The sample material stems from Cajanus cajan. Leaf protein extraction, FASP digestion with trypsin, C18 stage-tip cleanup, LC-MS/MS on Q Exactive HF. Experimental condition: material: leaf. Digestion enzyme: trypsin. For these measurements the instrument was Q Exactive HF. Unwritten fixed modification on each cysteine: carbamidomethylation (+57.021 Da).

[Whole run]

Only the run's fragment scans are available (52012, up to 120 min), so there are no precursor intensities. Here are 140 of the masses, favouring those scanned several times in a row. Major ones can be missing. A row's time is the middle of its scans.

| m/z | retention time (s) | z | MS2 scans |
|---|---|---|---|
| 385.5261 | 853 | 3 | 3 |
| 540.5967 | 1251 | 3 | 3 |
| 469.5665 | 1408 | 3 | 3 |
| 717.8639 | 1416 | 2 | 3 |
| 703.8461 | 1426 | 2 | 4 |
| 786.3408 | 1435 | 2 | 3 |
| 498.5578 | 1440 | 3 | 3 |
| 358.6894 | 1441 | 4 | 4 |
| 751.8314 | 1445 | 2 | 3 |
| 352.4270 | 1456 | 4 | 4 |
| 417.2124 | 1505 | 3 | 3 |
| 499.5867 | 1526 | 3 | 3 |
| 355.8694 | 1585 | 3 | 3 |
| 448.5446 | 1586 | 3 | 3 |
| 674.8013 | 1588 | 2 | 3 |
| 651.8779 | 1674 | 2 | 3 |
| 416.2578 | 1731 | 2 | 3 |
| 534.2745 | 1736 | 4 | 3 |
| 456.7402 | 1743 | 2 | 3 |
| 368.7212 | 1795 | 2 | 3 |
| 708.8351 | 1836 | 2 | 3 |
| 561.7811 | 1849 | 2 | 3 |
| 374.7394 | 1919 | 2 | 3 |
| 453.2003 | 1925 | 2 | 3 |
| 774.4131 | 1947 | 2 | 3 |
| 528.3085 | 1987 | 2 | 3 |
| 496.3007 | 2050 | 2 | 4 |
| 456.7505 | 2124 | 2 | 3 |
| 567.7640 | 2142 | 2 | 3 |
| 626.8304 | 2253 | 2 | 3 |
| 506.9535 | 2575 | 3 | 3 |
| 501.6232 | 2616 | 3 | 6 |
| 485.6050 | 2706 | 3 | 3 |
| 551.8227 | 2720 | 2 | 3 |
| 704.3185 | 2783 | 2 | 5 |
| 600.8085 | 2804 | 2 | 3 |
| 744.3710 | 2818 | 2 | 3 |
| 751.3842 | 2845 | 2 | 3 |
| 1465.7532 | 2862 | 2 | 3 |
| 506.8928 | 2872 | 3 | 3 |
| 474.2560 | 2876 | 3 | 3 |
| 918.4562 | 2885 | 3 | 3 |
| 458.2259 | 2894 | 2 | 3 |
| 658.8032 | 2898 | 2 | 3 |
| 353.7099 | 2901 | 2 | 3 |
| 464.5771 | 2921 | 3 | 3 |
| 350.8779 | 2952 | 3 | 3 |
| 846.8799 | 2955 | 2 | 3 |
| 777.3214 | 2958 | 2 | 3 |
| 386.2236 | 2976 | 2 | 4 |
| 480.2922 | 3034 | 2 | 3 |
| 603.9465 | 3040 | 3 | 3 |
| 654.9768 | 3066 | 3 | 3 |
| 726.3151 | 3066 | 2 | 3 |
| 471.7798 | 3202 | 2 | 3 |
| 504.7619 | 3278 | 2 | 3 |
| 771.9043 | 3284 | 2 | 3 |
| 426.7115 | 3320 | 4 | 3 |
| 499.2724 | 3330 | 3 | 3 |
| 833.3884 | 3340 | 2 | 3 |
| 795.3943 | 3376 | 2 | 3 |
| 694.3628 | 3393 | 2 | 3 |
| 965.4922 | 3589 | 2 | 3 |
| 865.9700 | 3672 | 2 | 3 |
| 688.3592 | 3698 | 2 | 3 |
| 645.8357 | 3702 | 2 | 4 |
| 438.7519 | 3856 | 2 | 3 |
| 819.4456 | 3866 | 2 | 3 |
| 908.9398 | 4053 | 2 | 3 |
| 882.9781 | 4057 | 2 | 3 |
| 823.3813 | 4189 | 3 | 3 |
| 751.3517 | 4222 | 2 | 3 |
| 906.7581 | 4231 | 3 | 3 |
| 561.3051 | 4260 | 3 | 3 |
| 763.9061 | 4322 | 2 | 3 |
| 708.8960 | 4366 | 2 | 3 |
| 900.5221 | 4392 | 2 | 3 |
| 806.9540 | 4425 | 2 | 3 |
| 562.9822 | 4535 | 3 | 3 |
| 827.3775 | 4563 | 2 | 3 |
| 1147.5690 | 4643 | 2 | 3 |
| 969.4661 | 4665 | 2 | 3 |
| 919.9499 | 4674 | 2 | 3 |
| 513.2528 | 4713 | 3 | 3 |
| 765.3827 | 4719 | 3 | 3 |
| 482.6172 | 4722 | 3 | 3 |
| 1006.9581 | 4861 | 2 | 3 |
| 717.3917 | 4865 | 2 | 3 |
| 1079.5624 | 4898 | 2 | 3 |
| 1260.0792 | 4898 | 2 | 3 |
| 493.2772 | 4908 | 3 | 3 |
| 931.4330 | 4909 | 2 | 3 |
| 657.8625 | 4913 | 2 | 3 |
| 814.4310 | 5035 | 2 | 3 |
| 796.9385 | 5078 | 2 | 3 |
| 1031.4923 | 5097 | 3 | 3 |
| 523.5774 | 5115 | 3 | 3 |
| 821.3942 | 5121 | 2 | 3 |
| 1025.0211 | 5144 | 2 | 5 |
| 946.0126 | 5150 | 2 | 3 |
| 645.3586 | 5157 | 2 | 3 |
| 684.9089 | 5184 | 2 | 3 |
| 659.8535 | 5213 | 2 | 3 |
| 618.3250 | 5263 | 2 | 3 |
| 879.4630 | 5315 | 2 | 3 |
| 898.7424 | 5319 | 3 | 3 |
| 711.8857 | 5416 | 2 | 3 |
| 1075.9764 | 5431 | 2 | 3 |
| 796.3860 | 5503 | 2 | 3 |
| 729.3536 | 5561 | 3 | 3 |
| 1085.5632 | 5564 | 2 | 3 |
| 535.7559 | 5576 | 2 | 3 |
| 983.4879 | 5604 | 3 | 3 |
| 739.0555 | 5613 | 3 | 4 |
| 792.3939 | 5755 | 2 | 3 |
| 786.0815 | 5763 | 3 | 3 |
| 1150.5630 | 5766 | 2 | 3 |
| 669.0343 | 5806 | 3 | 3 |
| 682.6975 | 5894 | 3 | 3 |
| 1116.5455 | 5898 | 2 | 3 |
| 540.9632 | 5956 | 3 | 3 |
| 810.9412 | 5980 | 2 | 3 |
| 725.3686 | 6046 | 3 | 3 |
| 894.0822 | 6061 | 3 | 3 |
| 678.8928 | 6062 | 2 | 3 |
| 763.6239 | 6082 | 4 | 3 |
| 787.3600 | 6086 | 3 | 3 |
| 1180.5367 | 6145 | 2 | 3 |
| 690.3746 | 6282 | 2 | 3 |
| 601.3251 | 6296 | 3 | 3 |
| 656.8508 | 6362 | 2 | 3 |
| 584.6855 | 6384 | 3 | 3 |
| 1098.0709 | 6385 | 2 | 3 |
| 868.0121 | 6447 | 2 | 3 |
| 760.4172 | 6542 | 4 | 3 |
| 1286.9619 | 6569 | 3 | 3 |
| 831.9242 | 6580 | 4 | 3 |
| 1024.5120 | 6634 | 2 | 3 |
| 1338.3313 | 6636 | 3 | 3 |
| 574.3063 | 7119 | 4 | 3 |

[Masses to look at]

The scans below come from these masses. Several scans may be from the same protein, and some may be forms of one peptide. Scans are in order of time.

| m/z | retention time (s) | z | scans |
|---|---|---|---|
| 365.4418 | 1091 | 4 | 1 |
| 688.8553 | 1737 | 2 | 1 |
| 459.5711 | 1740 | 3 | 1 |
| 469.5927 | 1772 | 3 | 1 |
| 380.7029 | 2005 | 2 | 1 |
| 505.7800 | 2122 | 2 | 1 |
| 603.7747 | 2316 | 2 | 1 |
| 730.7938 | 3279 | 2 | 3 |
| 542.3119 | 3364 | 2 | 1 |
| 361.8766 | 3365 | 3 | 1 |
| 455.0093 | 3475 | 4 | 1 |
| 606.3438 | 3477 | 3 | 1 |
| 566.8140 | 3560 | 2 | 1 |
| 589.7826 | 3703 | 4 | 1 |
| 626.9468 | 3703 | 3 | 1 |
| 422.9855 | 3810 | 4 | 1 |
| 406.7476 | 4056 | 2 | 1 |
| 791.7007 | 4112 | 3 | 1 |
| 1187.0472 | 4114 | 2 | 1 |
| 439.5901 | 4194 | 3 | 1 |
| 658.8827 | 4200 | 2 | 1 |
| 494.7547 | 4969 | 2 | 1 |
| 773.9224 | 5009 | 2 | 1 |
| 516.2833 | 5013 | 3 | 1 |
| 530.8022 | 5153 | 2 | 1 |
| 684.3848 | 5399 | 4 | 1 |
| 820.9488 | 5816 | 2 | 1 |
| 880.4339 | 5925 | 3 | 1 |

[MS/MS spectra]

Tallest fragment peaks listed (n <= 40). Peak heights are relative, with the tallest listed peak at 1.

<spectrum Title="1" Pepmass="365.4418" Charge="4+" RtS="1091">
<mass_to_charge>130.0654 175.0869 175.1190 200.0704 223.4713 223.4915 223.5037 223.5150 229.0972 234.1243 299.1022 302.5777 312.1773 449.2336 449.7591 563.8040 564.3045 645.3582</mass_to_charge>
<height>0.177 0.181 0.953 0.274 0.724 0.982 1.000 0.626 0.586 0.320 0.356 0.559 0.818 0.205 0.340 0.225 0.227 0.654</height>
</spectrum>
Annotated peaks:
* 175.1190 = y1+ +R
* 312.1773 = y2+ +H
* 449.2336 = y3+ +H
* 645.3582 = y5+ +PV
* 449.7591 = y7++ +PR
* 563.8040 = y9++ +NN
* 234.1243 = a2+
* 564.3045 = y9++ M+1
Candidate peptides:
1. NFANNPRPVHHR (0.98)
Protein: Methenyltetrahydrofolate synthetase domain-containing protein (KK1_032470, A0A151RTX5)

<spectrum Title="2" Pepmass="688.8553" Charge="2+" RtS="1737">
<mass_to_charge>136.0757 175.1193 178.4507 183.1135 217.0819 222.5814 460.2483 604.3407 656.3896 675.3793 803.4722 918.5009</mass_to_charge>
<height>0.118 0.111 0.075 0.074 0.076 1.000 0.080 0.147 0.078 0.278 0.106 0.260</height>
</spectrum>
Annotated peaks:
* 175.1193 = y1+ +R
* 604.3407 = y5+
* 675.3793 = y6+ +A
* 803.4722 = y7+ +K
* 918.5009 = y8+ +D
* 183.1135 = b2-H2O+
* 217.0819 = internal-SE
Candidate peptides:
1. LSEEDKATLQSR (0.90)
Protein: Uncharacterized protein (KK1_000032, A0A151SGH5)

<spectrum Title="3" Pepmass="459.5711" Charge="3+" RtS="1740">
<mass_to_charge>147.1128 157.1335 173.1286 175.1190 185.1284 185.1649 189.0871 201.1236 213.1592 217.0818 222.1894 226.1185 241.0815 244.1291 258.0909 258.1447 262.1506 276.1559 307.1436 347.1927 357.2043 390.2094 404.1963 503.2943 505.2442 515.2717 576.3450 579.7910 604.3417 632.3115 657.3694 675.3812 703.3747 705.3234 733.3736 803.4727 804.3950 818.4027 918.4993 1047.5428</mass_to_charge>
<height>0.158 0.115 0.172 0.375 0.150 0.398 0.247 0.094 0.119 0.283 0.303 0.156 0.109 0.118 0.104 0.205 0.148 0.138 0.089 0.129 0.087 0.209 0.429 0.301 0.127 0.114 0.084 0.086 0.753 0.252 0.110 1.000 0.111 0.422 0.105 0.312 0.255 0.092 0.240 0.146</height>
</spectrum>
The same neutral mass as scan 2, in a different charge state and at about the same time. The peaks in common include scan 2's y1+, y5+, y6+, y7+ and y8+.
Annotated peaks:
* 175.1190 = y1+ +R
* 262.1506 = y2+ +S
* 390.2094 = y3+ +Q
* 503.2943 = y4+ +L
* 604.3417 = y5+ +T
* 675.3812 = y6+ +A
* 803.4727 = y7+ +K
* 918.4993 = y8+ +D
* 1047.5428 = y9+ +E
* 632.3115 = y11++ +SE
* 201.1236 = b2+ +LS
* 657.3694 = y6-H2O+
* 515.2717 = y9-H2O++
* 579.7910 = y10-H2O++
* 173.1286 = a2+
* 189.0871 = internal-SE-CO
* 217.0818 = internal-SE
* 244.1291 = internal-DK
Candidate peptides:
1. LSEEDKATLQSR (0.99)
Protein: Uncharacterized protein (KK1_000032, A0A151SGH5)

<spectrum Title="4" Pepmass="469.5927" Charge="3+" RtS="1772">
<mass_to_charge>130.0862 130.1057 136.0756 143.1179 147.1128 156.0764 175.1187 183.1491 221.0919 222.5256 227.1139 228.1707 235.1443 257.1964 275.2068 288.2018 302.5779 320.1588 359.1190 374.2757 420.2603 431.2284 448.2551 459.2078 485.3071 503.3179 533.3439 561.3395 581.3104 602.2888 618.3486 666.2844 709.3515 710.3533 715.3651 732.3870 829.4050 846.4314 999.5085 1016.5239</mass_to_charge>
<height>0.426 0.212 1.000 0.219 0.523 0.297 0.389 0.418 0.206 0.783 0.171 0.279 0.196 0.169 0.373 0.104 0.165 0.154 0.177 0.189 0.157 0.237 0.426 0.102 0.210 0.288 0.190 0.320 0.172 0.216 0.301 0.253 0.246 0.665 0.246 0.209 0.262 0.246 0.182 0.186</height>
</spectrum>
Annotated peaks:
* 147.1128 = y1+ +K
* 275.2068 = y2+ +K
* 374.2757 = y3+ +V
* 503.3179 = y4+ +E
* 618.3486 = y5+ +D
* 732.3870 = y6+ +N
* 846.4314 = y7+ +N
* 228.1707 = b2+ +KV
* 448.2551 = b4+ +YG
* 561.3395 = b5+ +L
* 130.0862 = y1-NH3+
* 257.1964 = y2-H2O+
* 485.3071 = y4-H2O+
* 715.3651 = y6-NH3+
* 829.4050 = y7-NH3+
* 999.5085 = y9-NH3+
* 431.2284 = b4-NH3+
* 420.2603 = a4+
* 533.3439 = a5+
* 221.0919 = internal-YG
* 320.1588 = internal-VYG
* 359.1190 = internal-NDE
* 136.0756 = Imm-Y
Candidate peptides:
1. KVYGLNNDEVKK (0.99)
Protein: Glutelin type-A 2 (KK1_021059, A0A151UBZ3)

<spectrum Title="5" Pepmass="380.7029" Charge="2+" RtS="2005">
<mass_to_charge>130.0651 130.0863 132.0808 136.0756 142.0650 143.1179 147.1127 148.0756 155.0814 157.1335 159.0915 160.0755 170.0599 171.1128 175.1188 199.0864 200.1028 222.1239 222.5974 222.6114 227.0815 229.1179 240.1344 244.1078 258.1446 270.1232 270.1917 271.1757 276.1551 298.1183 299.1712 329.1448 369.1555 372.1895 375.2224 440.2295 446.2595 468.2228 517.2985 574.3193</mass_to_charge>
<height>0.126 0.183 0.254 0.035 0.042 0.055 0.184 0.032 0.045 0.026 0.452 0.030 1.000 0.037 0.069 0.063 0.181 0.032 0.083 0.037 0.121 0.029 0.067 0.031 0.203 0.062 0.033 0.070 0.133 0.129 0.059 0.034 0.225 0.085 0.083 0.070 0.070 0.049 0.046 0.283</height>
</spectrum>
Annotated peaks:
* 147.1127 = y1+ +K
* 276.1551 = y2+ +E
* 375.2224 = y3+ +V
* 446.2595 = y4+ +A
* 517.2985 = y5+ +A
* 574.3193 = y6+ +G
* 244.1078 = b2+ +WG
* 130.0863 = y1-NH3+
* 258.1446 = y2-H2O+
* 372.1895 = parent-NH3++
* 200.1028 = internal-GAA
* 299.1712 = internal-GAAV
* 159.0915 = Imm-W
Candidate peptides:
1. WGAAVEK (0.99)
Protein: Heme-binding protein 2 (KK1_026527, A0A151SA36)

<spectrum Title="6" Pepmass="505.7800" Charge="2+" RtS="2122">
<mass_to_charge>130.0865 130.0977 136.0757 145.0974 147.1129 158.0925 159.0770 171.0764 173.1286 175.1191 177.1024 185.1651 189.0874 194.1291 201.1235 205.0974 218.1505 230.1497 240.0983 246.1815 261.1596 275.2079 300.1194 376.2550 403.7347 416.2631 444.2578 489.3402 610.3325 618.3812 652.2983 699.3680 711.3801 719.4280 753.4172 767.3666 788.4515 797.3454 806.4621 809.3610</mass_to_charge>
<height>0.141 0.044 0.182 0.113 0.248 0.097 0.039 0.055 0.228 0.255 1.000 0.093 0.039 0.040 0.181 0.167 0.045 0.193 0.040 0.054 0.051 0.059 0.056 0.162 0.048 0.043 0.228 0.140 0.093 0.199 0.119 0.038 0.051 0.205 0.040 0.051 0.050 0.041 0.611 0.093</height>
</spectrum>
Annotated peaks:
* 147.1129 = y1+ +K
* 275.2079 = y2+ +K
* 376.2550 = y3+ +T
* 489.3402 = y4+ +L
* 618.3812 = y5+ +E
* 719.4280 = y6+ +T
* 806.4621 = y7+ +S
* 403.7347 = y7++
* 205.0974 = b2+ +GF
* 130.0865 = y1-NH3+
* 788.4515 = y7-H2O+
* 177.1024 = a2+
* 171.0764 = internal-ST-H2O
* 189.0874 = internal-ST
* 230.1497 = internal-TK
Candidate peptides:
1. GFSTELTKK (0.99)
Protein: Glutelin type-A 2 (KK1_021059, A0A151UBZ3)

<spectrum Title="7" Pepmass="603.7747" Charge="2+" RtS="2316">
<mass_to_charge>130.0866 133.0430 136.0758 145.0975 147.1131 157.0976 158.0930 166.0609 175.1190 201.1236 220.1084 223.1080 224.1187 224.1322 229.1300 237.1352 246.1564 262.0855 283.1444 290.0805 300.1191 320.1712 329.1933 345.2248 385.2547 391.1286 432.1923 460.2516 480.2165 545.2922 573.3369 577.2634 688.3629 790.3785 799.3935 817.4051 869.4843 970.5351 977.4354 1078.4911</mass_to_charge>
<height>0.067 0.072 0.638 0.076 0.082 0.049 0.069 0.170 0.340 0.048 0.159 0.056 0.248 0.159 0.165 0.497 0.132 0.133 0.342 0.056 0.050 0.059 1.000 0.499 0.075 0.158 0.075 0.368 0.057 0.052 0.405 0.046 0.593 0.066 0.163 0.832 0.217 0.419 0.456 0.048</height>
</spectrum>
Annotated peaks:
* 175.1190 = y1+ +R
* 246.1564 = y2+ +A
* 345.2248 = y3+ +V
* 460.2516 = y4+ +D
* 573.3369 = y5+ +I
* 688.3629 = y6+ +D
* 817.4051 = y7+ +E
* 977.4354 = y8+ +C
* 1078.4911 = y9+ +T
* 158.0930 = y1-NH3+
* 229.1300 = y2-NH3+
* 799.3935 = y7-H2O+
* 480.2165 = y8-H2O++
* 262.0855 = internal-TC
* 290.0805 = internal-CE
* 391.1286 = internal-TCE
* 133.0430 = Imm-C(cam)
Candidate peptides:
1. GATCEDIDVAR (0.99)
Protein: Sex determination protein tasselseed-2 (KK1_018132, A0A151T972)

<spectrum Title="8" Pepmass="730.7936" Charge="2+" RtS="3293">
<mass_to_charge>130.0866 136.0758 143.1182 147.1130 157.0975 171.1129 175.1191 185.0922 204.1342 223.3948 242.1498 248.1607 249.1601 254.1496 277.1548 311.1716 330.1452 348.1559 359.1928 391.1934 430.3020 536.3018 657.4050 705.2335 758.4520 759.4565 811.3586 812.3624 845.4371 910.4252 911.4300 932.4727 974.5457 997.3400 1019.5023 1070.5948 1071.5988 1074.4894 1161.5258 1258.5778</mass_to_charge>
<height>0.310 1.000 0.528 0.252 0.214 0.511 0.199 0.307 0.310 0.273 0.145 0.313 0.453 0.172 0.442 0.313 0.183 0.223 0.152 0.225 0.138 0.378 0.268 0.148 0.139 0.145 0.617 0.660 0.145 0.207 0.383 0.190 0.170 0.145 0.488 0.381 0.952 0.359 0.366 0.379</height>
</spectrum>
Annotated peaks: nothing assigned
Candidate peptides: unknown

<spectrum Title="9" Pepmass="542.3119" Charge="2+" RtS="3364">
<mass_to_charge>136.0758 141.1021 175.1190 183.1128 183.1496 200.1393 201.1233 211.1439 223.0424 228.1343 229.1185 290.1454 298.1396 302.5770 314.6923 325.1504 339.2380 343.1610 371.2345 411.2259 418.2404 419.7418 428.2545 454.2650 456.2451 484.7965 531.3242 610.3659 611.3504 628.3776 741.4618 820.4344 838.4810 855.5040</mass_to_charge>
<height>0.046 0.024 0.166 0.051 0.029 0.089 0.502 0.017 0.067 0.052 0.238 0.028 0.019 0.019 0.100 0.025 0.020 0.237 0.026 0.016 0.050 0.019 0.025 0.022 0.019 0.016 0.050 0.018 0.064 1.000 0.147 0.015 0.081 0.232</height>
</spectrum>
Annotated peaks:
* 175.1190 = y1+ +R
* 290.1454 = y2+ +D
* 418.2404 = y3+ +K
* 531.3242 = y4+ +L
* 628.3776 = y5+ +P
* 314.6923 = y5++
* 741.4618 = y6+ +L
* 371.2345 = y6++
* 855.5040 = y7+ +N
* 428.2545 = y7++
* 484.7965 = y8++ +L
* 229.1185 = b2+ +DL
* 343.1610 = b3+ +N
* 456.2451 = b4+ +L
* 610.3659 = y5-H2O+
* 611.3504 = y5-NH3+
* 838.4810 = y7-NH3+
* 419.7418 = y7-NH3++
* 325.1504 = b3-H2O+
* 201.1233 = a2+
* 183.1496 = internal-LP-CO
* 200.1393 = internal-LN-CO
* 211.1439 = internal-LP
* 228.1343 = internal-LN
* 339.2380 = internal-PLK
* 454.2650 = internal-PLKD
Candidate peptides:
1. DLNLPLKDR (0.99)
Protein: 16 kDa subunit of oxygen evolving system of photosystem II (KK1_015520, A0A151SZ67)

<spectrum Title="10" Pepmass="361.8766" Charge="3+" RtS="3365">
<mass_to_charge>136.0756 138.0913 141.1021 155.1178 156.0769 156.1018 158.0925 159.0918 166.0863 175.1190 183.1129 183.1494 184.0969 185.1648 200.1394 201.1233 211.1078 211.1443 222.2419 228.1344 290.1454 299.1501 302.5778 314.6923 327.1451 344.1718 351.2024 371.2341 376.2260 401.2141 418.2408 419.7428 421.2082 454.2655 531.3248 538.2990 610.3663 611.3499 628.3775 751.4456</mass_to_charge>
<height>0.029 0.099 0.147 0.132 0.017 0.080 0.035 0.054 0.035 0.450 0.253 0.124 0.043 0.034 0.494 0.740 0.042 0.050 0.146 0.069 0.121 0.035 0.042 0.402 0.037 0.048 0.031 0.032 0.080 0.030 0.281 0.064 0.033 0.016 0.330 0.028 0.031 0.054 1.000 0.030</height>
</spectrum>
The same neutral mass as scan 9, in a different charge state and at about the same time. Shared peaks include scan 9's y1+, y2+, y3+, y4+, y5+, y5++ and y6++.
Annotated peaks:
* 175.1190 = y1+ +R
* 290.1454 = y2+ +D
* 418.2408 = y3+ +K
* 531.3248 = y4+ +L
* 628.3775 = y5+ +P
* 314.6923 = y5++
* 371.2341 = y6++ +L
* 158.0925 = y1-NH3+
* 401.2141 = y3-NH3+
* 610.3663 = y5-H2O+
* 611.3499 = y5-NH3+
* 419.7428 = y7-NH3++
* 211.1078 = b2-H2O+
* 201.1233 = a2+
* 183.1494 = internal-LP-CO
* 200.1394 = internal-LN-CO
* 211.1443 = internal-LP
* 228.1344 = internal-LN
* 454.2655 = internal-PLKD
Candidate peptides:
1. DLNLPLKDR (0.99)
Protein: 16 kDa subunit of oxygen evolving system of photosystem II (KK1_015520, A0A151SZ67)

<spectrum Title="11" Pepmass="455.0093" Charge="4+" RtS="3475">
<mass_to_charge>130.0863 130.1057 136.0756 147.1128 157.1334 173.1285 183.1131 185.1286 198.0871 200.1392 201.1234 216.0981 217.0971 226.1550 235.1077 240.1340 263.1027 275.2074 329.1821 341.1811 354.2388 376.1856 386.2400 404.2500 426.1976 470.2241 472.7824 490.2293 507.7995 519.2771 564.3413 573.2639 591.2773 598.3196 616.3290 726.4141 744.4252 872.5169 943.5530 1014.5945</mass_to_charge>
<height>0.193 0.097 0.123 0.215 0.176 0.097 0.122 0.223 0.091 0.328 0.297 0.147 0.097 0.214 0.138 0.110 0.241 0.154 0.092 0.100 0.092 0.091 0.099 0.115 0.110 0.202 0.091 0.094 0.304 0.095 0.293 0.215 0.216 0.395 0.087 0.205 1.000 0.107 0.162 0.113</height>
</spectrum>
Annotated peaks:
* 147.1128 = y1+ +K
* 275.2074 = y2+ +K
* 404.2500 = y3+ +E
* 519.2771 = y4+ +D
* 744.4252 = y6+ +PK
* 872.5169 = y7+ +K
* 943.5530 = y8+ +A
* 1014.5945 = y9+ +A
* 507.7995 = y9++
* 564.3413 = y10++ +I
* 263.1027 = b2+ +FD
* 376.1856 = b3+ +L
* 490.2293 = b4+ +N
* 591.2773 = b5+ +T
* 130.0863 = y1-NH3+
* 386.2400 = y3-H2O+
* 726.4141 = y6-H2O+
* 573.2639 = b5-H2O+
* 235.1077 = a2+
* 157.1334 = internal-IA-CO
* 173.1285 = internal-TV-CO
* 183.1131 = internal-TV-H2O
* 185.1286 = internal-IA
* 198.0871 = internal-NT-H2O
* 200.1392 = internal-AK
* 201.1234 = internal-TV
* 216.0981 = internal-NT
* 226.1550 = internal-KP
* 329.1821 = internal-LNT
* 341.1811 = internal-PKD
* 470.2241 = internal-PKDE
* 598.3196 = internal-PKDEK
Candidate peptides:
1. FDLNTVIAAKPKDEKK (0.99)
Protein: 16 kDa subunit of oxygen evolving system of photosystem II (KK1_015520, A0A151SZ67)

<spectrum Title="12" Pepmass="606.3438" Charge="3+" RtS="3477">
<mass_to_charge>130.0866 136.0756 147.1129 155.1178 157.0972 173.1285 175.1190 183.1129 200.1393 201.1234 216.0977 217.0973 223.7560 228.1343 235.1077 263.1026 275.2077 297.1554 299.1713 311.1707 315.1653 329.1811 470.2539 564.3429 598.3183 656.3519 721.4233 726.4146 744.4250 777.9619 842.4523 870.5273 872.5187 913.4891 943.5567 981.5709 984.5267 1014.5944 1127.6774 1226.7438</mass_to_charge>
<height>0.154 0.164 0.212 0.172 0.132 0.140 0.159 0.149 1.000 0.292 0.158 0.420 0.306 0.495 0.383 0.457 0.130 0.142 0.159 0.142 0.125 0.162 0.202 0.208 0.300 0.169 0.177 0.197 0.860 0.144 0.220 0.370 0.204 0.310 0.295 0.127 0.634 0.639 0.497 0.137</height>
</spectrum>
Same neutral mass as scan 11, in a different charge state and at about the same time. The peaks in common include scan 11's b2+, y1+, y2+, y6+, y7+, y8+, y9+ and y10++.
Annotated peaks:
* 147.1129 = y1+ +K
* 275.2077 = y2+ +K
* 744.4250 = y6+
* 872.5187 = y7+ +K
* 943.5567 = y8+ +A
* 1014.5944 = y9+ +A
* 1127.6774 = y10+ +I
* 564.3429 = y10++
* 1226.7438 = y11+ +V
* 721.4233 = y13++ +NT
* 777.9619 = y14++ +L
* 263.1026 = b2+ +FD
* 130.0866 = y1-NH3+
* 726.4146 = y6-H2O+
* 235.1077 = a2+
* 173.1285 = internal-TV-CO
* 183.1129 = internal-TV-H2O
* 200.1393 = internal-AK
* 201.1234 = internal-TV
* 216.0977 = internal-NT
* 228.1343 = internal-LN
* 297.1554 = internal-NTV-H2O
* 311.1707 = internal-LNT-H2O
* 315.1653 = internal-NTV
* 329.1811 = internal-LNT
* 598.3183 = internal-PKDEK
Candidate peptides:
1. FDLNTVIAAKPKDEKK (0.99)
Protein: 16 kDa subunit of oxygen evolving system of photosystem II (KK1_015520, A0A151SZ67)

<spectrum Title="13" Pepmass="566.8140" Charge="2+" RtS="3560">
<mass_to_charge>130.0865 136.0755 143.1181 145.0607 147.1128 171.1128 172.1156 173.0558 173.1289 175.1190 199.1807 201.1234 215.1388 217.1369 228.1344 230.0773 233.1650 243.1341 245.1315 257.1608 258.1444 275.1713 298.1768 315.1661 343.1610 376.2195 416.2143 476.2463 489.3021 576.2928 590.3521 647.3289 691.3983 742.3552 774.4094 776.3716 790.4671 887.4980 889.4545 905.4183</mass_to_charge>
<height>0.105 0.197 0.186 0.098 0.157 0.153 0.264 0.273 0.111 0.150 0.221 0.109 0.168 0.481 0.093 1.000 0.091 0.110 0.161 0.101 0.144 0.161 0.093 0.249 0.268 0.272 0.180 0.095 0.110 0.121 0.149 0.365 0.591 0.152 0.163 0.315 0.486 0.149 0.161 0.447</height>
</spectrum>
Annotated peaks:
* 147.1128 = y1+ +K
* 275.1713 = y2+ +Q
* 376.2195 = y3+ +T
* 489.3021 = y4+ +L
* 590.3521 = y5+ +T
* 691.3983 = y6+ +T
* 790.4671 = y7+ +V
* 173.0558 = b2+ +DG
* 230.0773 = b3+ +G
* 343.1610 = b4+ +L
* 130.0865 = y1-NH3+
* 257.1608 = y2-H2O+
* 258.1444 = y2-NH3+
* 145.0607 = a2+
* 315.1661 = a4+
* 143.1181 = internal-GL-CO
* 171.1128 = internal-GL
* 173.1289 = internal-VT-CO
* 201.1234 = internal-VT
* 215.1388 = internal-TL
* 228.1344 = internal-GGL
Candidate peptides:
1. DGGLVTTLTQK (0.99)
Protein: Glutelin type-A 2 (KK1_021059, A0A151UBZ3)

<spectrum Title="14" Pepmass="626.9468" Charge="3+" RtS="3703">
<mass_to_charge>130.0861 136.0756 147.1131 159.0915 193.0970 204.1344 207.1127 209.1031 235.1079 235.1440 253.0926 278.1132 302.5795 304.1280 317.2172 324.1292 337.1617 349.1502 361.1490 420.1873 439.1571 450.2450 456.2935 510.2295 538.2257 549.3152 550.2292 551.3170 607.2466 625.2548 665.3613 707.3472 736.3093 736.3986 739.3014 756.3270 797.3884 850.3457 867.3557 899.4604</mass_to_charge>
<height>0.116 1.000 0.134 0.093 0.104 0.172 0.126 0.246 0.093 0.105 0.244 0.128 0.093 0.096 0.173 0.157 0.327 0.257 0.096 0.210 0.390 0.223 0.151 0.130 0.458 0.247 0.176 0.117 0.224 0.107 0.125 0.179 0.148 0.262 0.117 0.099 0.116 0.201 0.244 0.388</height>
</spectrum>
Annotated peaks:
* 147.1131 = y1+ +K
* 550.2292 = y4+ +CQD
* 736.3093 = y5+ +W
* 850.3457 = y6+ +N
* 209.1031 = b2+ +AH
* 337.1617 = b3+ +Q
* 450.2450 = b4+ +L
* 549.3152 = b5+ +V
* 130.0861 = y1-NH3+
* 136.0756 = Imm-Y
* 159.0915 = Imm-W
Candidate peptides:
1. AHQLVMEGYNWCQDK (0.99)
Protein: Serine/threonine-protein phosphatase (KK1_012215, A0A151TFX9)
Apparently also in the isolation window: DHADVSNQLYANYAIGK, 3+, precursor 626.97. Ions: y2+ 204.1344, b2+ 253.0926, y3+ 317.2172, b3+ 324.1292, b4+ 439.1571, b5+ 538.2257, y5+ 551.3170, b6+ 625.2548, y6+ 665.3613, y7+ 736.3986, b7+ 739.3014, b8+ 867.3557, y8+ 899.4604

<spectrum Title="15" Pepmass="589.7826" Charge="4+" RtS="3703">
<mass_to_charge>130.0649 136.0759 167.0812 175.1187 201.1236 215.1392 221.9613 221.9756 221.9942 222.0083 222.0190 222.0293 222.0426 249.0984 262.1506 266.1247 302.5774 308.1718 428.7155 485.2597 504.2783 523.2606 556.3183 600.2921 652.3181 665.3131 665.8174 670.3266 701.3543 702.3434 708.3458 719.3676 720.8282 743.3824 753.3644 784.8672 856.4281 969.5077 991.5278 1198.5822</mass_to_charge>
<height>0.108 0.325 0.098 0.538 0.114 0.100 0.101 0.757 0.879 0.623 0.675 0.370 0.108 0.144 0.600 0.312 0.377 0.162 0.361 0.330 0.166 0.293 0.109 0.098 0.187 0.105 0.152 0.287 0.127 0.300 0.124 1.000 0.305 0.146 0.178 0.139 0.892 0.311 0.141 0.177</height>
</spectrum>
Annotated peaks:
* 175.1187 = y1+ +R
* 262.1506 = y2+ +S
* 504.2783 = y4+ +LE
* 719.3676 = y6+ +QS
* 856.4281 = y7+ +H
* 428.7155 = y7++
* 969.5077 = y8+ +L
* 485.2597 = y8++
* 1198.5822 = y10+ +ND
* 665.3131 = y11++ +M
* 308.1718 = b3+ +VAH
* 523.2606 = b5+ +QS
* 670.3266 = b6+ +F
* 701.3543 = y6-H2O+
* 702.3434 = y6-NH3+
* 720.8282 = y12-NH3++
* 784.8672 = y13-NH3++
* 652.3181 = b6-H2O+
* 753.3644 = b7-H2O+
* 201.1236 = internal-SL
* 266.1247 = internal-HQ
* 665.8174 = y11++ M+1
Candidate peptides:
1. VAHQSFTQQMNDLHQSLESR (0.99)
Protein: Uncharacterized protein (KK1_045476, A0A151QTK8)

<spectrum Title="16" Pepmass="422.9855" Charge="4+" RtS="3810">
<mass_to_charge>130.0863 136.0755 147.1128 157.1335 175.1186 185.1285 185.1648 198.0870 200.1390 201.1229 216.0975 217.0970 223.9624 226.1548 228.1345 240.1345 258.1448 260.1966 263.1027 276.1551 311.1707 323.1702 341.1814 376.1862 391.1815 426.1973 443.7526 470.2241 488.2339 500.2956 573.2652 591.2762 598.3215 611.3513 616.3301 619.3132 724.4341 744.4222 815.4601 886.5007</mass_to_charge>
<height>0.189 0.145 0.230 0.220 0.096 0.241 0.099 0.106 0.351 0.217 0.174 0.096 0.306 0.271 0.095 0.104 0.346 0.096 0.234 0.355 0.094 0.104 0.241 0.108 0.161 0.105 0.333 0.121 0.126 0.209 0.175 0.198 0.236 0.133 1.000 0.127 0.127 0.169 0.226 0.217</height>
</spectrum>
Compared with scan 11, the neutral mass is about 128.10 Da lighter. Shared peaks include that scan's b2+, b3+, b5+ and y1+. Moved by the same mass: that scan's y3+ to 276.1551 (y2+ here), y4+ to 391.1815 (y3+ here), y6+ to 616.3301 (y5+ here), y7+ to 744.4222 (y6+ here), y8+ to 815.4601 (y7+ here).
Annotated peaks:
* 147.1128 = y1+ +K
* 276.1551 = y2+ +E
* 391.1815 = y3+ +D
* 616.3301 = y5+ +PK
* 744.4222 = y6+ +K
* 815.4601 = y7+ +A
* 886.5007 = y8+ +A
* 443.7526 = y8++
* 500.2956 = y9++ +I
* 263.1027 = b2+ +FD
* 376.1862 = b3+ +L
* 591.2762 = b5+ +NT
* 130.0863 = y1-NH3+
* 258.1448 = y2-H2O+
* 598.3215 = y5-H2O+
* 573.2652 = b5-H2O+
* 157.1335 = internal-IA-CO
* 185.1285 = internal-IA
* 198.0870 = internal-NT-H2O
* 200.1390 = internal-AK
* 201.1229 = internal-TV
* 216.0975 = internal-NT
* 226.1548 = internal-KP
* 228.1345 = internal-LN
* 341.1814 = internal-PKD
* 470.2241 = internal-PKDE
Candidate peptides:
1. FDLNTVIAAKPKDEK (0.99)
Protein: 16 kDa subunit of oxygen evolving system of photosystem II (KK1_015520, A0A151SZ67)

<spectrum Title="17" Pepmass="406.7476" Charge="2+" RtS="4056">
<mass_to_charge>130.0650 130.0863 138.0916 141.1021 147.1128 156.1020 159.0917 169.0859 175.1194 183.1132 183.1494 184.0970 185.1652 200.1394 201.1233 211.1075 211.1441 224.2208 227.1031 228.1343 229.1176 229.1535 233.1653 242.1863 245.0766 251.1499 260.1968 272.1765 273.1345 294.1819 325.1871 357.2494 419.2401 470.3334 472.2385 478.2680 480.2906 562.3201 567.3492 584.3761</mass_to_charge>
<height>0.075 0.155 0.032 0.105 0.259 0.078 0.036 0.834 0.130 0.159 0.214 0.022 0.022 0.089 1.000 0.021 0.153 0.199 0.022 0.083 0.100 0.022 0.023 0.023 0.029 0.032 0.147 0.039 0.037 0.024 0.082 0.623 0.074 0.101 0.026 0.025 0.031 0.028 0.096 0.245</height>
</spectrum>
Compared with scan 10, the neutral mass is about 271.13 Da lighter. Moved by the same mass: scan 10's y3+ to 147.1128 (y1+ here), y4+ to 260.1968 (y2+ here), y5+ to 357.2494 (y3+ here).
Annotated peaks:
* 147.1128 = y1+ +K
* 260.1968 = y2+ +L
* 357.2494 = y3+ +P
* 470.3334 = y4+ +L
* 584.3761 = y5+ +N
* 229.1176 = b2+ +DL
* 130.0863 = y1-NH3+
* 242.1863 = y2-H2O+
* 567.3492 = y5-NH3+
* 211.1075 = b2-H2O+
* 201.1233 = a2+
* 183.1494 = internal-LP-CO
* 200.1394 = internal-LN-CO
* 211.1441 = internal-LP
* 228.1343 = internal-LN
* 325.1871 = internal-NLP
Candidate peptides:
1. DLNLPLK (0.95)
Protein: 16 kDa subunit of oxygen evolving system of photosystem II (KK1_015520, A0A151SZ67)

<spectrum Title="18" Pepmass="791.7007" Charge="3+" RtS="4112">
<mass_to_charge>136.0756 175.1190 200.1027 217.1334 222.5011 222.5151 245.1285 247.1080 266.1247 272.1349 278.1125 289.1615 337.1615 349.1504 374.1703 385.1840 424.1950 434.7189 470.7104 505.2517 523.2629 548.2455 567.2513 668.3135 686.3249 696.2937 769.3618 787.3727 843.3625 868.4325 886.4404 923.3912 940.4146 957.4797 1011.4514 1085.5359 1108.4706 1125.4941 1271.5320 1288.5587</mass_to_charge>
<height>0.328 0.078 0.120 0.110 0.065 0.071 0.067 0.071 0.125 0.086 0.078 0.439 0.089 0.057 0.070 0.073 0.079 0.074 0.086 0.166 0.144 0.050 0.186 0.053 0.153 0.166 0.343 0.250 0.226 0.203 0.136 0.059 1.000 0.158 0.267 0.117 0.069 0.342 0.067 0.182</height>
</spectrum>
Annotated peaks:
* 175.1190 = y1+ +R
* 289.1615 = y2+ +N
* 567.2513 = y4+ +YD
* 696.2937 = y5+ +E
* 843.3625 = y6+ +F
* 940.4146 = y7+ +P
* 470.7104 = y7++
* 1011.4514 = y8+ +A
* 1125.4941 = y9+ +N
* 1288.5587 = y10+ +Y
* 266.1247 = b3+ +AGH
* 337.1615 = b4+ +A
* 424.1950 = b5+ +S
* 523.2629 = b6+ +V
* 686.3249 = b7+ +Y
* 787.3727 = b8+ +T
* 886.4404 = b9+ +V
* 957.4797 = b10+ +A
* 1085.5359 = b11+ +Q
* 272.1349 = y2-NH3+
* 923.3912 = y7-NH3+
* 1108.4706 = y9-NH3+
* 1271.5320 = y10-NH3+
* 505.2517 = b6-H2O+
* 668.3135 = b7-H2O+
* 769.3618 = b8-H2O+
* 385.1840 = b8-H2O++
* 868.4325 = b9-H2O+
* 434.7189 = b9-H2O++
* 200.1027 = internal-AQ
* 217.1334 = internal-PF-CO
* 245.1285 = internal-PF
* 278.1125 = internal-YN
* 349.1504 = internal-YNA
* 374.1703 = internal-PFE
* 136.0756 = Imm-Y
Candidate peptides:
1. AGHASVYTVAQYNAPFEYDNR (0.99)
Protein: Heme-binding protein 2 (KK1_026527, A0A151SA36)

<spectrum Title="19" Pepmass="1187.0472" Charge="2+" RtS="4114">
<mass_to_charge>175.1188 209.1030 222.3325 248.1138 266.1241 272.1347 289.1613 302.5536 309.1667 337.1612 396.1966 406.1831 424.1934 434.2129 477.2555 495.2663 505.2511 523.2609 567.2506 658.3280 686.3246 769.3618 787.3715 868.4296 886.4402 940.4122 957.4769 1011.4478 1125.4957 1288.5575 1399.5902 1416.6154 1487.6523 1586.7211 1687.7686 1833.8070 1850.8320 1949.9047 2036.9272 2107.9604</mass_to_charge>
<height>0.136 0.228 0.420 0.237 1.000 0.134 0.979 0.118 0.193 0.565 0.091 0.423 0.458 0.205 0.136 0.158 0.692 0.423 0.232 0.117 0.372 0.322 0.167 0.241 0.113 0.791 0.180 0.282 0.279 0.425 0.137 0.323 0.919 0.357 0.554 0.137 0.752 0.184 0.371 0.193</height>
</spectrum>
The same neutral mass as scan 18, in a different charge state and at about the same time. Recurring here: that scan's b10+, y1+, y2+, y4+, y7+, y8+, y9+ and y10+.
Annotated peaks:
* 175.1188 = y1+ +R
* 289.1613 = y2+ +N
* 567.2506 = y4+ +YD
* 940.4122 = y7+ +PFE
* 1011.4478 = y8+ +A
* 1125.4957 = y9+ +N
* 1288.5575 = y10+ +Y
* 1416.6154 = y11+ +Q
* 1487.6523 = y12+ +A
* 1586.7211 = y13+ +V
* 1687.7686 = y14+ +T
* 1850.8320 = y15+ +Y
* 1949.9047 = y16+ +V
* 2036.9272 = y17+ +S
* 2107.9604 = y18+ +A
* 266.1241 = b3+ +AGH
* 337.1612 = b4+ +A
* 424.1934 = b5+ +S
* 523.2609 = b6+ +V
* 686.3246 = b7+ +Y
* 787.3715 = b8+ +T
* 886.4402 = b9+ +V
* 957.4769 = b10+ +A
* 272.1347 = y2-NH3+
* 1399.5902 = y11-NH3+
* 1833.8070 = y15-NH3+
* 248.1138 = b3-H2O+
* 406.1831 = b5-H2O+
* 505.2511 = b6-H2O+
* 769.3618 = b8-H2O+
* 868.4296 = b9-H2O+
* 309.1667 = a4+
* 396.1966 = a5+
* 495.2663 = a6+
* 658.3280 = a7+
* 209.1030 = internal-HA
Candidate peptides:
1. AGHASVYTVAQYNAPFEYDNR (0.99)
Protein: Heme-binding protein 2 (KK1_026527, A0A151SA36)

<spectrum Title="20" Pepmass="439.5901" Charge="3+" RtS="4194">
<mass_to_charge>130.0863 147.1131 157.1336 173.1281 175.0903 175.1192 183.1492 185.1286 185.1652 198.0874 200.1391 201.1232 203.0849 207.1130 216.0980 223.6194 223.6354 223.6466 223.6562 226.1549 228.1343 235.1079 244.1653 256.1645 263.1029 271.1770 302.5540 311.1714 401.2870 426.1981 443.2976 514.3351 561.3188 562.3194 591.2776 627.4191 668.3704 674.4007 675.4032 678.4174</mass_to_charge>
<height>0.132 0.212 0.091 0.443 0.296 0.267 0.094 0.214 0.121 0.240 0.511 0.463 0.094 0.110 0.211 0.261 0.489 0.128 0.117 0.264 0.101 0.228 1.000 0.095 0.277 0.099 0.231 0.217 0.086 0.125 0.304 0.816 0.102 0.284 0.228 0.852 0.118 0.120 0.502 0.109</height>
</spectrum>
Compared with scan 16, this peptide measures about 372.16 Da lighter. The peaks in common include that scan's b2+, b5+ and y1+. Moved by the same mass: that scan's y5+ to 244.1653 (y2+ here), y7+ to 443.2976 (y4+ here), y8+ to 514.3351 (y5+ here).
Annotated peaks:
* 147.1131 = y1+ +K
* 244.1653 = y2+ +P
* 443.2976 = y4+ +AK
* 514.3351 = y5+ +A
* 627.4191 = y6+ +I
* 263.1029 = b2+ +FD
* 591.2776 = b5+ +LNT
* 130.0863 = y1-NH3+
* 226.1549 = y2-H2O+
* 235.1079 = a2+
* 256.1645 = internal-IAA
* 271.1770 = internal-AAK
Candidate peptides:
1. FDLNTVIAAKPK (0.99)
Protein: 16 kDa subunit of oxygen evolving system of photosystem II (KK1_015520, A0A151SZ67)

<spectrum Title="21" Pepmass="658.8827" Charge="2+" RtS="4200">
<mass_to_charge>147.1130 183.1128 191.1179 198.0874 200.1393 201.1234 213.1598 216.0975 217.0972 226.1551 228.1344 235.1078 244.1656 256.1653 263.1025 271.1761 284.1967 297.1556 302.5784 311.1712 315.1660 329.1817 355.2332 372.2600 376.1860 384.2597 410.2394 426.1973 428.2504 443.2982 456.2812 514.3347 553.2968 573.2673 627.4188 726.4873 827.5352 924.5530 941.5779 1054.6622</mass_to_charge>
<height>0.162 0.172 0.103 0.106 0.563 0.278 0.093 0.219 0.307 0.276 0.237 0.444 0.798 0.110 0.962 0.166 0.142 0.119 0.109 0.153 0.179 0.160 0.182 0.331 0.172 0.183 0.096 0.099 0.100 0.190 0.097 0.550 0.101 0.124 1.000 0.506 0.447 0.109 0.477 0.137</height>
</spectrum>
The same neutral mass as scan 20, at another charge and at about the same time. Recurring here: that scan's b2+, y1+, y2+, y4+, y5+ and y6+.
Annotated peaks:
* 147.1130 = y1+ +K
* 244.1656 = y2+ +P
* 372.2600 = y3+ +K
* 443.2982 = y4+ +A
* 514.3347 = y5+ +A
* 627.4188 = y6+ +I
* 726.4873 = y7+ +V
* 827.5352 = y8+ +T
* 941.5779 = y9+ +N
* 1054.6622 = y10+ +L
* 263.1025 = b2+ +FD
* 376.1860 = b3+ +L
* 226.1551 = y2-H2O+
* 355.2332 = y3-NH3+
* 924.5530 = y9-NH3+
* 573.2673 = b5-H2O+
* 235.1078 = a2+
* 183.1128 = internal-TV-H2O
* 198.0874 = internal-NT-H2O
* 200.1393 = internal-AK
* 201.1234 = internal-TV
* 213.1598 = internal-VI
* 216.0975 = internal-NT
* 228.1344 = internal-LN
* 256.1653 = internal-IAA
* 271.1761 = internal-AAK
* 284.1967 = internal-VIA
* 297.1556 = internal-NTV-H2O
* 311.1712 = internal-LNT-H2O
* 315.1660 = internal-NTV
* 329.1817 = internal-LNT
* 384.2597 = internal-IAAK
* 428.2504 = internal-LNTV
Candidate peptides:
1. FDLNTVIAAKPK (0.99)
Protein: 16 kDa subunit of oxygen evolving system of photosystem II (KK1_015520, A0A151SZ67)

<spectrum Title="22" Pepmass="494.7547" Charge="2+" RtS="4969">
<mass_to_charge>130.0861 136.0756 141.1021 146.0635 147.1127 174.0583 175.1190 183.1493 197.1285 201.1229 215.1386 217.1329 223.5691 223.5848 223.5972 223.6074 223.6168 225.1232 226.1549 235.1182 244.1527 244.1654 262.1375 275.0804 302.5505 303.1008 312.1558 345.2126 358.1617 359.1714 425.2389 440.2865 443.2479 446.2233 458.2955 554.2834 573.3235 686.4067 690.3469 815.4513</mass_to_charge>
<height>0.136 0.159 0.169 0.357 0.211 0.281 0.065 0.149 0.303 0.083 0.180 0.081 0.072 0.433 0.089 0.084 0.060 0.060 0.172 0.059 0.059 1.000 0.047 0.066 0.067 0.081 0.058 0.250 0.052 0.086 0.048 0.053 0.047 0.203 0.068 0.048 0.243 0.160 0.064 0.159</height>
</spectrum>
Annotated peaks:
* 147.1127 = y1+ +K
* 244.1654 = y2+ +P
* 345.2126 = y3+ +T
* 458.2955 = y4+ +L
* 573.3235 = y5+ +D
* 686.4067 = y6+ +L
* 815.4513 = y7+ +E
* 174.0583 = b1+ +(+42.01)-M
* 303.1008 = b2+ +E
* 130.0861 = y1-NH3+
* 226.1549 = y2-H2O+
* 440.2865 = y4-H2O+
* 146.0635 = a1+
* 197.1285 = internal-LT-H2O
* 215.1386 = internal-LT
* 358.1617 = internal-ELD
* 443.2479 = internal-LDLT
Candidate peptides:
1. (+42.01)-MELDLTPK (0.99)
Protein: Glutelin type-A 2 (KK1_021059, A0A151UBZ3)

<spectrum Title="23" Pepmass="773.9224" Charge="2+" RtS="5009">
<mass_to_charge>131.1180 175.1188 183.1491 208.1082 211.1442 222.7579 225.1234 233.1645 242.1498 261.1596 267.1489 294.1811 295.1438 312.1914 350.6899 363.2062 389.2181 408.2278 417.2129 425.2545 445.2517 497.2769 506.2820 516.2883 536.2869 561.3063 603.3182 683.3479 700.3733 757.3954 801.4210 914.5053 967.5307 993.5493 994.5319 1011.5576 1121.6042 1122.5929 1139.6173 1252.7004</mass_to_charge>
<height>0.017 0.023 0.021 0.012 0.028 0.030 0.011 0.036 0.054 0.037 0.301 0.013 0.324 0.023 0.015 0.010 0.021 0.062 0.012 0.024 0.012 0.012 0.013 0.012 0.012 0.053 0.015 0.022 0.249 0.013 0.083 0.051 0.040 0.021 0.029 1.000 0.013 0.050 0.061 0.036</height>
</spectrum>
Annotated peaks:
* 175.1188 = y1+ +R
* 445.2517 = y4+ +AAQ
* 516.2883 = y5+ +A
* 603.3182 = y6+ +S
* 700.3733 = y7+ +P
* 350.6899 = y7++
* 801.4210 = y8+ +T
* 914.5053 = y9+ +L
* 1011.5576 = y10+ +P
* 506.2820 = y10++
* 1139.6173 = y11+ +Q
* 1252.7004 = y12+ +L
* 295.1438 = b2+ +FF
* 408.2278 = b3+ +L
* 536.2869 = b4+ +Q
* 683.3479 = y7-NH3+
* 993.5493 = y10-H2O+
* 994.5319 = y10-NH3+
* 497.2769 = y10-H2O++
* 1121.6042 = y11-H2O+
* 1122.5929 = y11-NH3+
* 561.3063 = y11-H2O++
* 267.1489 = a2+
* 183.1491 = internal-PL-CO
* 211.1442 = internal-PL
* 233.1645 = internal-FL-CO
* 242.1498 = internal-LQ
* 261.1596 = internal-FL
* 294.1811 = internal-PLT-H2O
* 312.1914 = internal-PLT
* 389.2181 = internal-FLQ
Candidate peptides:
1. FFLQPLTPSAAAQR (0.99)
Protein: 16 kDa subunit of oxygen evolving system of photosystem II (KK1_015520, A0A151SZ67)

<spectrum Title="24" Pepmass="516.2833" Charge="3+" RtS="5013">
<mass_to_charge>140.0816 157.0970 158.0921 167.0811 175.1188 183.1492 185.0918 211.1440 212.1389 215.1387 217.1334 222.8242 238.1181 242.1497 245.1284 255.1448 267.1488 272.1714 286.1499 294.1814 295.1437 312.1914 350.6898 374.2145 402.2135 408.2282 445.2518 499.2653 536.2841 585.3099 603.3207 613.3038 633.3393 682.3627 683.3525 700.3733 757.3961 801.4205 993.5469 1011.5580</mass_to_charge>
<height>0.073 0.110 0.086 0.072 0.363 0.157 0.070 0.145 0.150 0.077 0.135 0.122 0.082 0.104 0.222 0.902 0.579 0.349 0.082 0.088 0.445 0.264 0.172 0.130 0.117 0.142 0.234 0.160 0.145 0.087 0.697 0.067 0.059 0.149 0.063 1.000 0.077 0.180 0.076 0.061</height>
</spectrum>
The same neutral mass as scan 23, in a different charge state and at about the same time. Recurring here: scan 23's b4+, y1+, y4+, y6+, y7+, y7++, y8+ and y10+.
Annotated peaks:
* 175.1188 = y1+ +R
* 374.2145 = y3+ +AQ
* 445.2518 = y4+ +A
* 603.3207 = y6+ +SA
* 700.3733 = y7+ +P
* 350.6898 = y7++
* 801.4205 = y8+ +T
* 1011.5580 = y10+ +PL
* 295.1437 = b2+ +FF
* 408.2282 = b3+ +L
* 536.2841 = b4+ +Q
* 633.3393 = b5+ +P
* 158.0921 = y1-NH3+
* 286.1499 = y2-NH3+
* 499.2653 = y5-NH3+
* 585.3099 = y6-H2O+
* 682.3627 = y7-H2O+
* 683.3525 = y7-NH3+
* 993.5469 = y10-H2O+
* 267.1488 = a2+
* 157.0970 = internal-PS-CO
* 167.0811 = internal-PS-H2O
* 183.1492 = internal-PL-CO
* 185.0918 = internal-PS
* 211.1440 = internal-PL
* 215.1387 = internal-LT
* 242.1497 = internal-LQ
* 294.1814 = internal-PLT-H2O
* 312.1914 = internal-PLT
Candidate peptides:
1. FFLQPLTPSAAAQR (0.99)
Protein: 16 kDa subunit of oxygen evolving system of photosystem II (KK1_015520, A0A151SZ67)

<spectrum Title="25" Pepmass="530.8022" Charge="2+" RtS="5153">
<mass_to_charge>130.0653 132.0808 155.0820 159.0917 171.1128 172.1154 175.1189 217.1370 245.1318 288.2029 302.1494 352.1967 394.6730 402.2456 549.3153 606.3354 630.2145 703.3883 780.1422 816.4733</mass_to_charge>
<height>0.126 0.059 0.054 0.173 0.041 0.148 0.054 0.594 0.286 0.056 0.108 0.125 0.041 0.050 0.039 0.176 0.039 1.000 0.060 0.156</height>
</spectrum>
Annotated peaks:
* 175.1189 = y1+ +R
* 402.2456 = y4+ +IGG
* 549.3153 = y5+ +F
* 606.3354 = y6+ +G
* 703.3883 = y7+ +P
* 352.1967 = y7++
* 816.4733 = y8+ +I
* 245.1318 = b2+ +MI
* 217.1370 = a2+
* 155.0820 = internal-PG
* 171.1128 = internal-IG
* 302.1494 = internal-PGF
Candidate peptides:
1. MIIPGFIGGR (0.99)
Protein: nitrate reductase (NADH) (KK1_038143, A0A151RD87)

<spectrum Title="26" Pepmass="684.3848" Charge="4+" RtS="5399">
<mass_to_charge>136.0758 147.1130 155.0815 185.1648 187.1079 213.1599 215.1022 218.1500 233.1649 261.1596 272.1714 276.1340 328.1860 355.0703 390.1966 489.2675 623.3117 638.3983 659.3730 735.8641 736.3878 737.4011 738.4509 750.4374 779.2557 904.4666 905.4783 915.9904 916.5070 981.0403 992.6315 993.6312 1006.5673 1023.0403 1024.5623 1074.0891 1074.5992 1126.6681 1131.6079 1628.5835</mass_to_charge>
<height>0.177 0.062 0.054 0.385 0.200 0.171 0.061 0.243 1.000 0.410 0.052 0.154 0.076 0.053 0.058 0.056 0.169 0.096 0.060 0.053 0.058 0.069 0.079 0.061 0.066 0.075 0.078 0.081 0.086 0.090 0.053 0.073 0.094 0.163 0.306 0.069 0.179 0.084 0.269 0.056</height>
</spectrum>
Annotated peaks: nothing assigned
Candidate peptides: none found

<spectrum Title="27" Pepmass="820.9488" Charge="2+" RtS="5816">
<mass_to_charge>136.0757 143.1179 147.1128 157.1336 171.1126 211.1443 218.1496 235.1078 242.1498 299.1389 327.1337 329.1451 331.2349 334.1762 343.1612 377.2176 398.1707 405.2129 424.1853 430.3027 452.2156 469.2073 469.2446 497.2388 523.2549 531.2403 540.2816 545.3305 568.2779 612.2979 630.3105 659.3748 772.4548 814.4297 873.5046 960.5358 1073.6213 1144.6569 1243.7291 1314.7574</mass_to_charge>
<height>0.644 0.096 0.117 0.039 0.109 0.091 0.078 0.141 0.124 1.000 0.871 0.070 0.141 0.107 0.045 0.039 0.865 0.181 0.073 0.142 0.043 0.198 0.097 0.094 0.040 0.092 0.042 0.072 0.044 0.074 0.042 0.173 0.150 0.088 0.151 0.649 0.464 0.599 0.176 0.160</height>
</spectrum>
Annotated peaks:
* 147.1128 = y1+ +K
* 218.1496 = y2+ +A
* 331.2349 = y3+ +L
* 430.3027 = y4+ +V
* 545.3305 = y5+ +D
* 659.3748 = y6+ +N
* 772.4548 = y7+ +L
* 873.5046 = y8+ +T
* 960.5358 = y9+ +S
* 1073.6213 = y10+ +I
* 1144.6569 = y11+ +A
* 1243.7291 = y12+ +V
* 1314.7574 = y13+ +A
* 327.1337 = b2+ +YY
* 398.1707 = b3+ +A
* 497.2388 = b4+ +V
* 568.2779 = b5+ +A
* 299.1389 = a2+
* 469.2446 = a4+
* 540.2816 = a5+
* 143.1179 = internal-AV-CO
* 171.1126 = internal-AV
* 235.1078 = internal-YA
* 242.1498 = internal-AVA
* 329.1451 = internal-NDV
* 334.1762 = internal-YAV
* 343.1612 = internal-LND
* 405.2129 = internal-YAVA
* 136.0757 = Imm-Y
Candidate peptides:
1. YYAVAISTLNDVLAK (0.99)
Protein: 16 kDa subunit of oxygen evolving system of photosystem II (KK1_015520, A0A151SZ67)

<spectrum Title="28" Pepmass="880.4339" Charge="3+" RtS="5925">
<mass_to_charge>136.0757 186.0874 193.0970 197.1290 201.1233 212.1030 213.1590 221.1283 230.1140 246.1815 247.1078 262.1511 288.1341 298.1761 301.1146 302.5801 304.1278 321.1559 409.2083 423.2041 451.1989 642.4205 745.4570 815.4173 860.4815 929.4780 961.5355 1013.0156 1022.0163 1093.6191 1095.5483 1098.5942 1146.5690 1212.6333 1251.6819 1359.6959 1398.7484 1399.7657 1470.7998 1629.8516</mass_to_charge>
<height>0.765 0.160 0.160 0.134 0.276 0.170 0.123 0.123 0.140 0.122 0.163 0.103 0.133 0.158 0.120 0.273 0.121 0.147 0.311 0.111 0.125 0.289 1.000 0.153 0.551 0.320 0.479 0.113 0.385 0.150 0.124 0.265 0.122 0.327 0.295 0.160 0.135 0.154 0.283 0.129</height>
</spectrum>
Annotated peaks:
* 262.1511 = y2+ +SR
* 745.4570 = y7+
* 860.4815 = y8+ +N(+0.98)
* 961.5355 = y9+ +T
* 1098.5942 = y10+ +H
* 1212.6333 = y11+ +N
* 1359.6959 = y12+ +F
* 1629.8516 = y15+ +AAQ
* 815.4173 = y15++
* 929.4780 = y17++ +DI
* 1022.0163 = y19++ +GQ
* 1095.5483 = y20++ +F
* 186.0874 = b3+ +GAG
* 1013.0156 = y19-H2O++
* 201.1233 = internal-LS
* 301.1146 = internal-GQD
* 136.0757 = Imm-Y
Candidate peptides:
1. GAGYTFGQDIAAQFNHTN(+0.98)GLSLISR (0.99)
Protein: Serine/threonine-protein phosphatase (KK1_012215, A0A151TFX9)

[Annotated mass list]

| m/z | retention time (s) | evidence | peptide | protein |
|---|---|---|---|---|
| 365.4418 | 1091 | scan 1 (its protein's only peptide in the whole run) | NFANNPRPVHHR | Methenyltetrahydrofolate synthetase domain-containing protein (A0A151RTX5) (rests on one peptide) |
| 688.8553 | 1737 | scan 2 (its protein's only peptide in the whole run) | LSEEDKATLQSR | Uncharacterized protein (A0A151SGH5) (rests on one peptide) |
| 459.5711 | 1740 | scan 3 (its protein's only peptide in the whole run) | LSEEDKATLQSR | Uncharacterized protein (A0A151SGH5) (rests on one peptide) |
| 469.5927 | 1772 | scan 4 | KVYGLNNDEVKK | Glutelin type-A 2 (A0A151UBZ3) |
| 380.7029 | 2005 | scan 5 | WGAAVEK | Heme-binding protein 2 (A0A151SA36) |
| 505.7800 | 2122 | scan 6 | GFSTELTKK | Glutelin type-A 2 (A0A151UBZ3) |
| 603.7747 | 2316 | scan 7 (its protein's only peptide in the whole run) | GATCEDIDVAR | Sex determination protein tasselseed-2 (A0A151T972) (rests on one peptide) |
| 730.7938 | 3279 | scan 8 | unlabelled | - |
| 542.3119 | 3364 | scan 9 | DLNLPLKDR | 16 kDa subunit of oxygen evolving system of photosystem II (A0A151SZ67) |
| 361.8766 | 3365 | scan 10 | DLNLPLKDR | 16 kDa subunit of oxygen evolving system of photosystem II (A0A151SZ67) |
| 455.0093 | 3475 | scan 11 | FDLNTVIAAKPKDEKK | 16 kDa subunit of oxygen evolving system of photosystem II (A0A151SZ67) |
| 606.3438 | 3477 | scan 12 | FDLNTVIAAKPKDEKK | 16 kDa subunit of oxygen evolving system of photosystem II (A0A151SZ67) |
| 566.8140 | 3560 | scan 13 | DGGLVTTLTQK | Glutelin type-A 2 (A0A151UBZ3) |
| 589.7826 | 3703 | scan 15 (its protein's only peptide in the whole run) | VAHQSFTQQMNDLHQSLESR | Uncharacterized protein (A0A151QTK8) (rests on one peptide) |
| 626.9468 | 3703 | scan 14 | AHQLVMEGYNWCQDK | Serine/threonine-protein phosphatase (A0A151TFX9) |
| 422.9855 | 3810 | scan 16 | FDLNTVIAAKPKDEK | 16 kDa subunit of oxygen evolving system of photosystem II (A0A151SZ67) |
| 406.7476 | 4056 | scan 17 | DLNLPLK | 16 kDa subunit of oxygen evolving system of photosystem II (A0A151SZ67) |
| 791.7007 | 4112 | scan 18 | AGHASVYTVAQYNAPFEYDNR | Heme-binding protein 2 (A0A151SA36) |
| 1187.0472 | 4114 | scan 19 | AGHASVYTVAQYNAPFEYDNR | Heme-binding protein 2 (A0A151SA36) |
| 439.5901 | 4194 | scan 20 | FDLNTVIAAKPK | 16 kDa subunit of oxygen evolving system of photosystem II (A0A151SZ67) |
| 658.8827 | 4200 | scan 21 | FDLNTVIAAKPK | 16 kDa subunit of oxygen evolving system of photosystem II (A0A151SZ67) |
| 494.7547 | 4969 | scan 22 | (+42.01)-MELDLTPK | Glutelin type-A 2 (A0A151UBZ3) |
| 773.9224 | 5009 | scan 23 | FFLQPLTPSAAAQR | 16 kDa subunit of oxygen evolving system of photosystem II (A0A151SZ67) |
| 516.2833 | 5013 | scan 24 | FFLQPLTPSAAAQR | 16 kDa subunit of oxygen evolving system of photosystem II (A0A151SZ67) |
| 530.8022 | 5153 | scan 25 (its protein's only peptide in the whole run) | MIIPGFIGGR | nitrate reductase (NADH) (A0A151RD87) (rests on one peptide) |
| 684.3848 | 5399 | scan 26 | unlabelled | - |
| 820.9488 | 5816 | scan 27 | YYAVAISTLNDVLAK | 16 kDa subunit of oxygen evolving system of photosystem II (A0A151SZ67) |
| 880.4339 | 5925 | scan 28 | GAGYTFGQDIAAQFNHTN(+0.98)GLSLISR | Serine/threonine-protein phosphatase (A0A151TFX9) |

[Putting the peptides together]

- Scans 4, 6, 13 and 22: 4 peptides of Glutelin type-A 2 (KK1_021059, A0A151UBZ3). These scans cover residues 1-8, 141-160 and 205-215 of its 358 residues.
- Scans 5, 18 and 19: 2 peptides of Heme-binding protein 2 (KK1_026527, A0A151SA36). These scans cover residues 176-182 and 186-206 of its 223 residues.
- Scans 9, 10, 11, 12, 16, 17, 20, 21, 23, 24 and 27: 7 peptides of 16 kDa subunit of oxygen evolving system of photosystem II (KK1_015520, A0A151SZ67). These scans cover residues 116-138, 174-189 and 220-234 of its 236 residues.
- Scans 14 and 28: 2 peptides of Serine/threonine-protein phosphatase (KK1_012215, A0A151TFX9). These scans cover residues 212-251 of its 306 residues.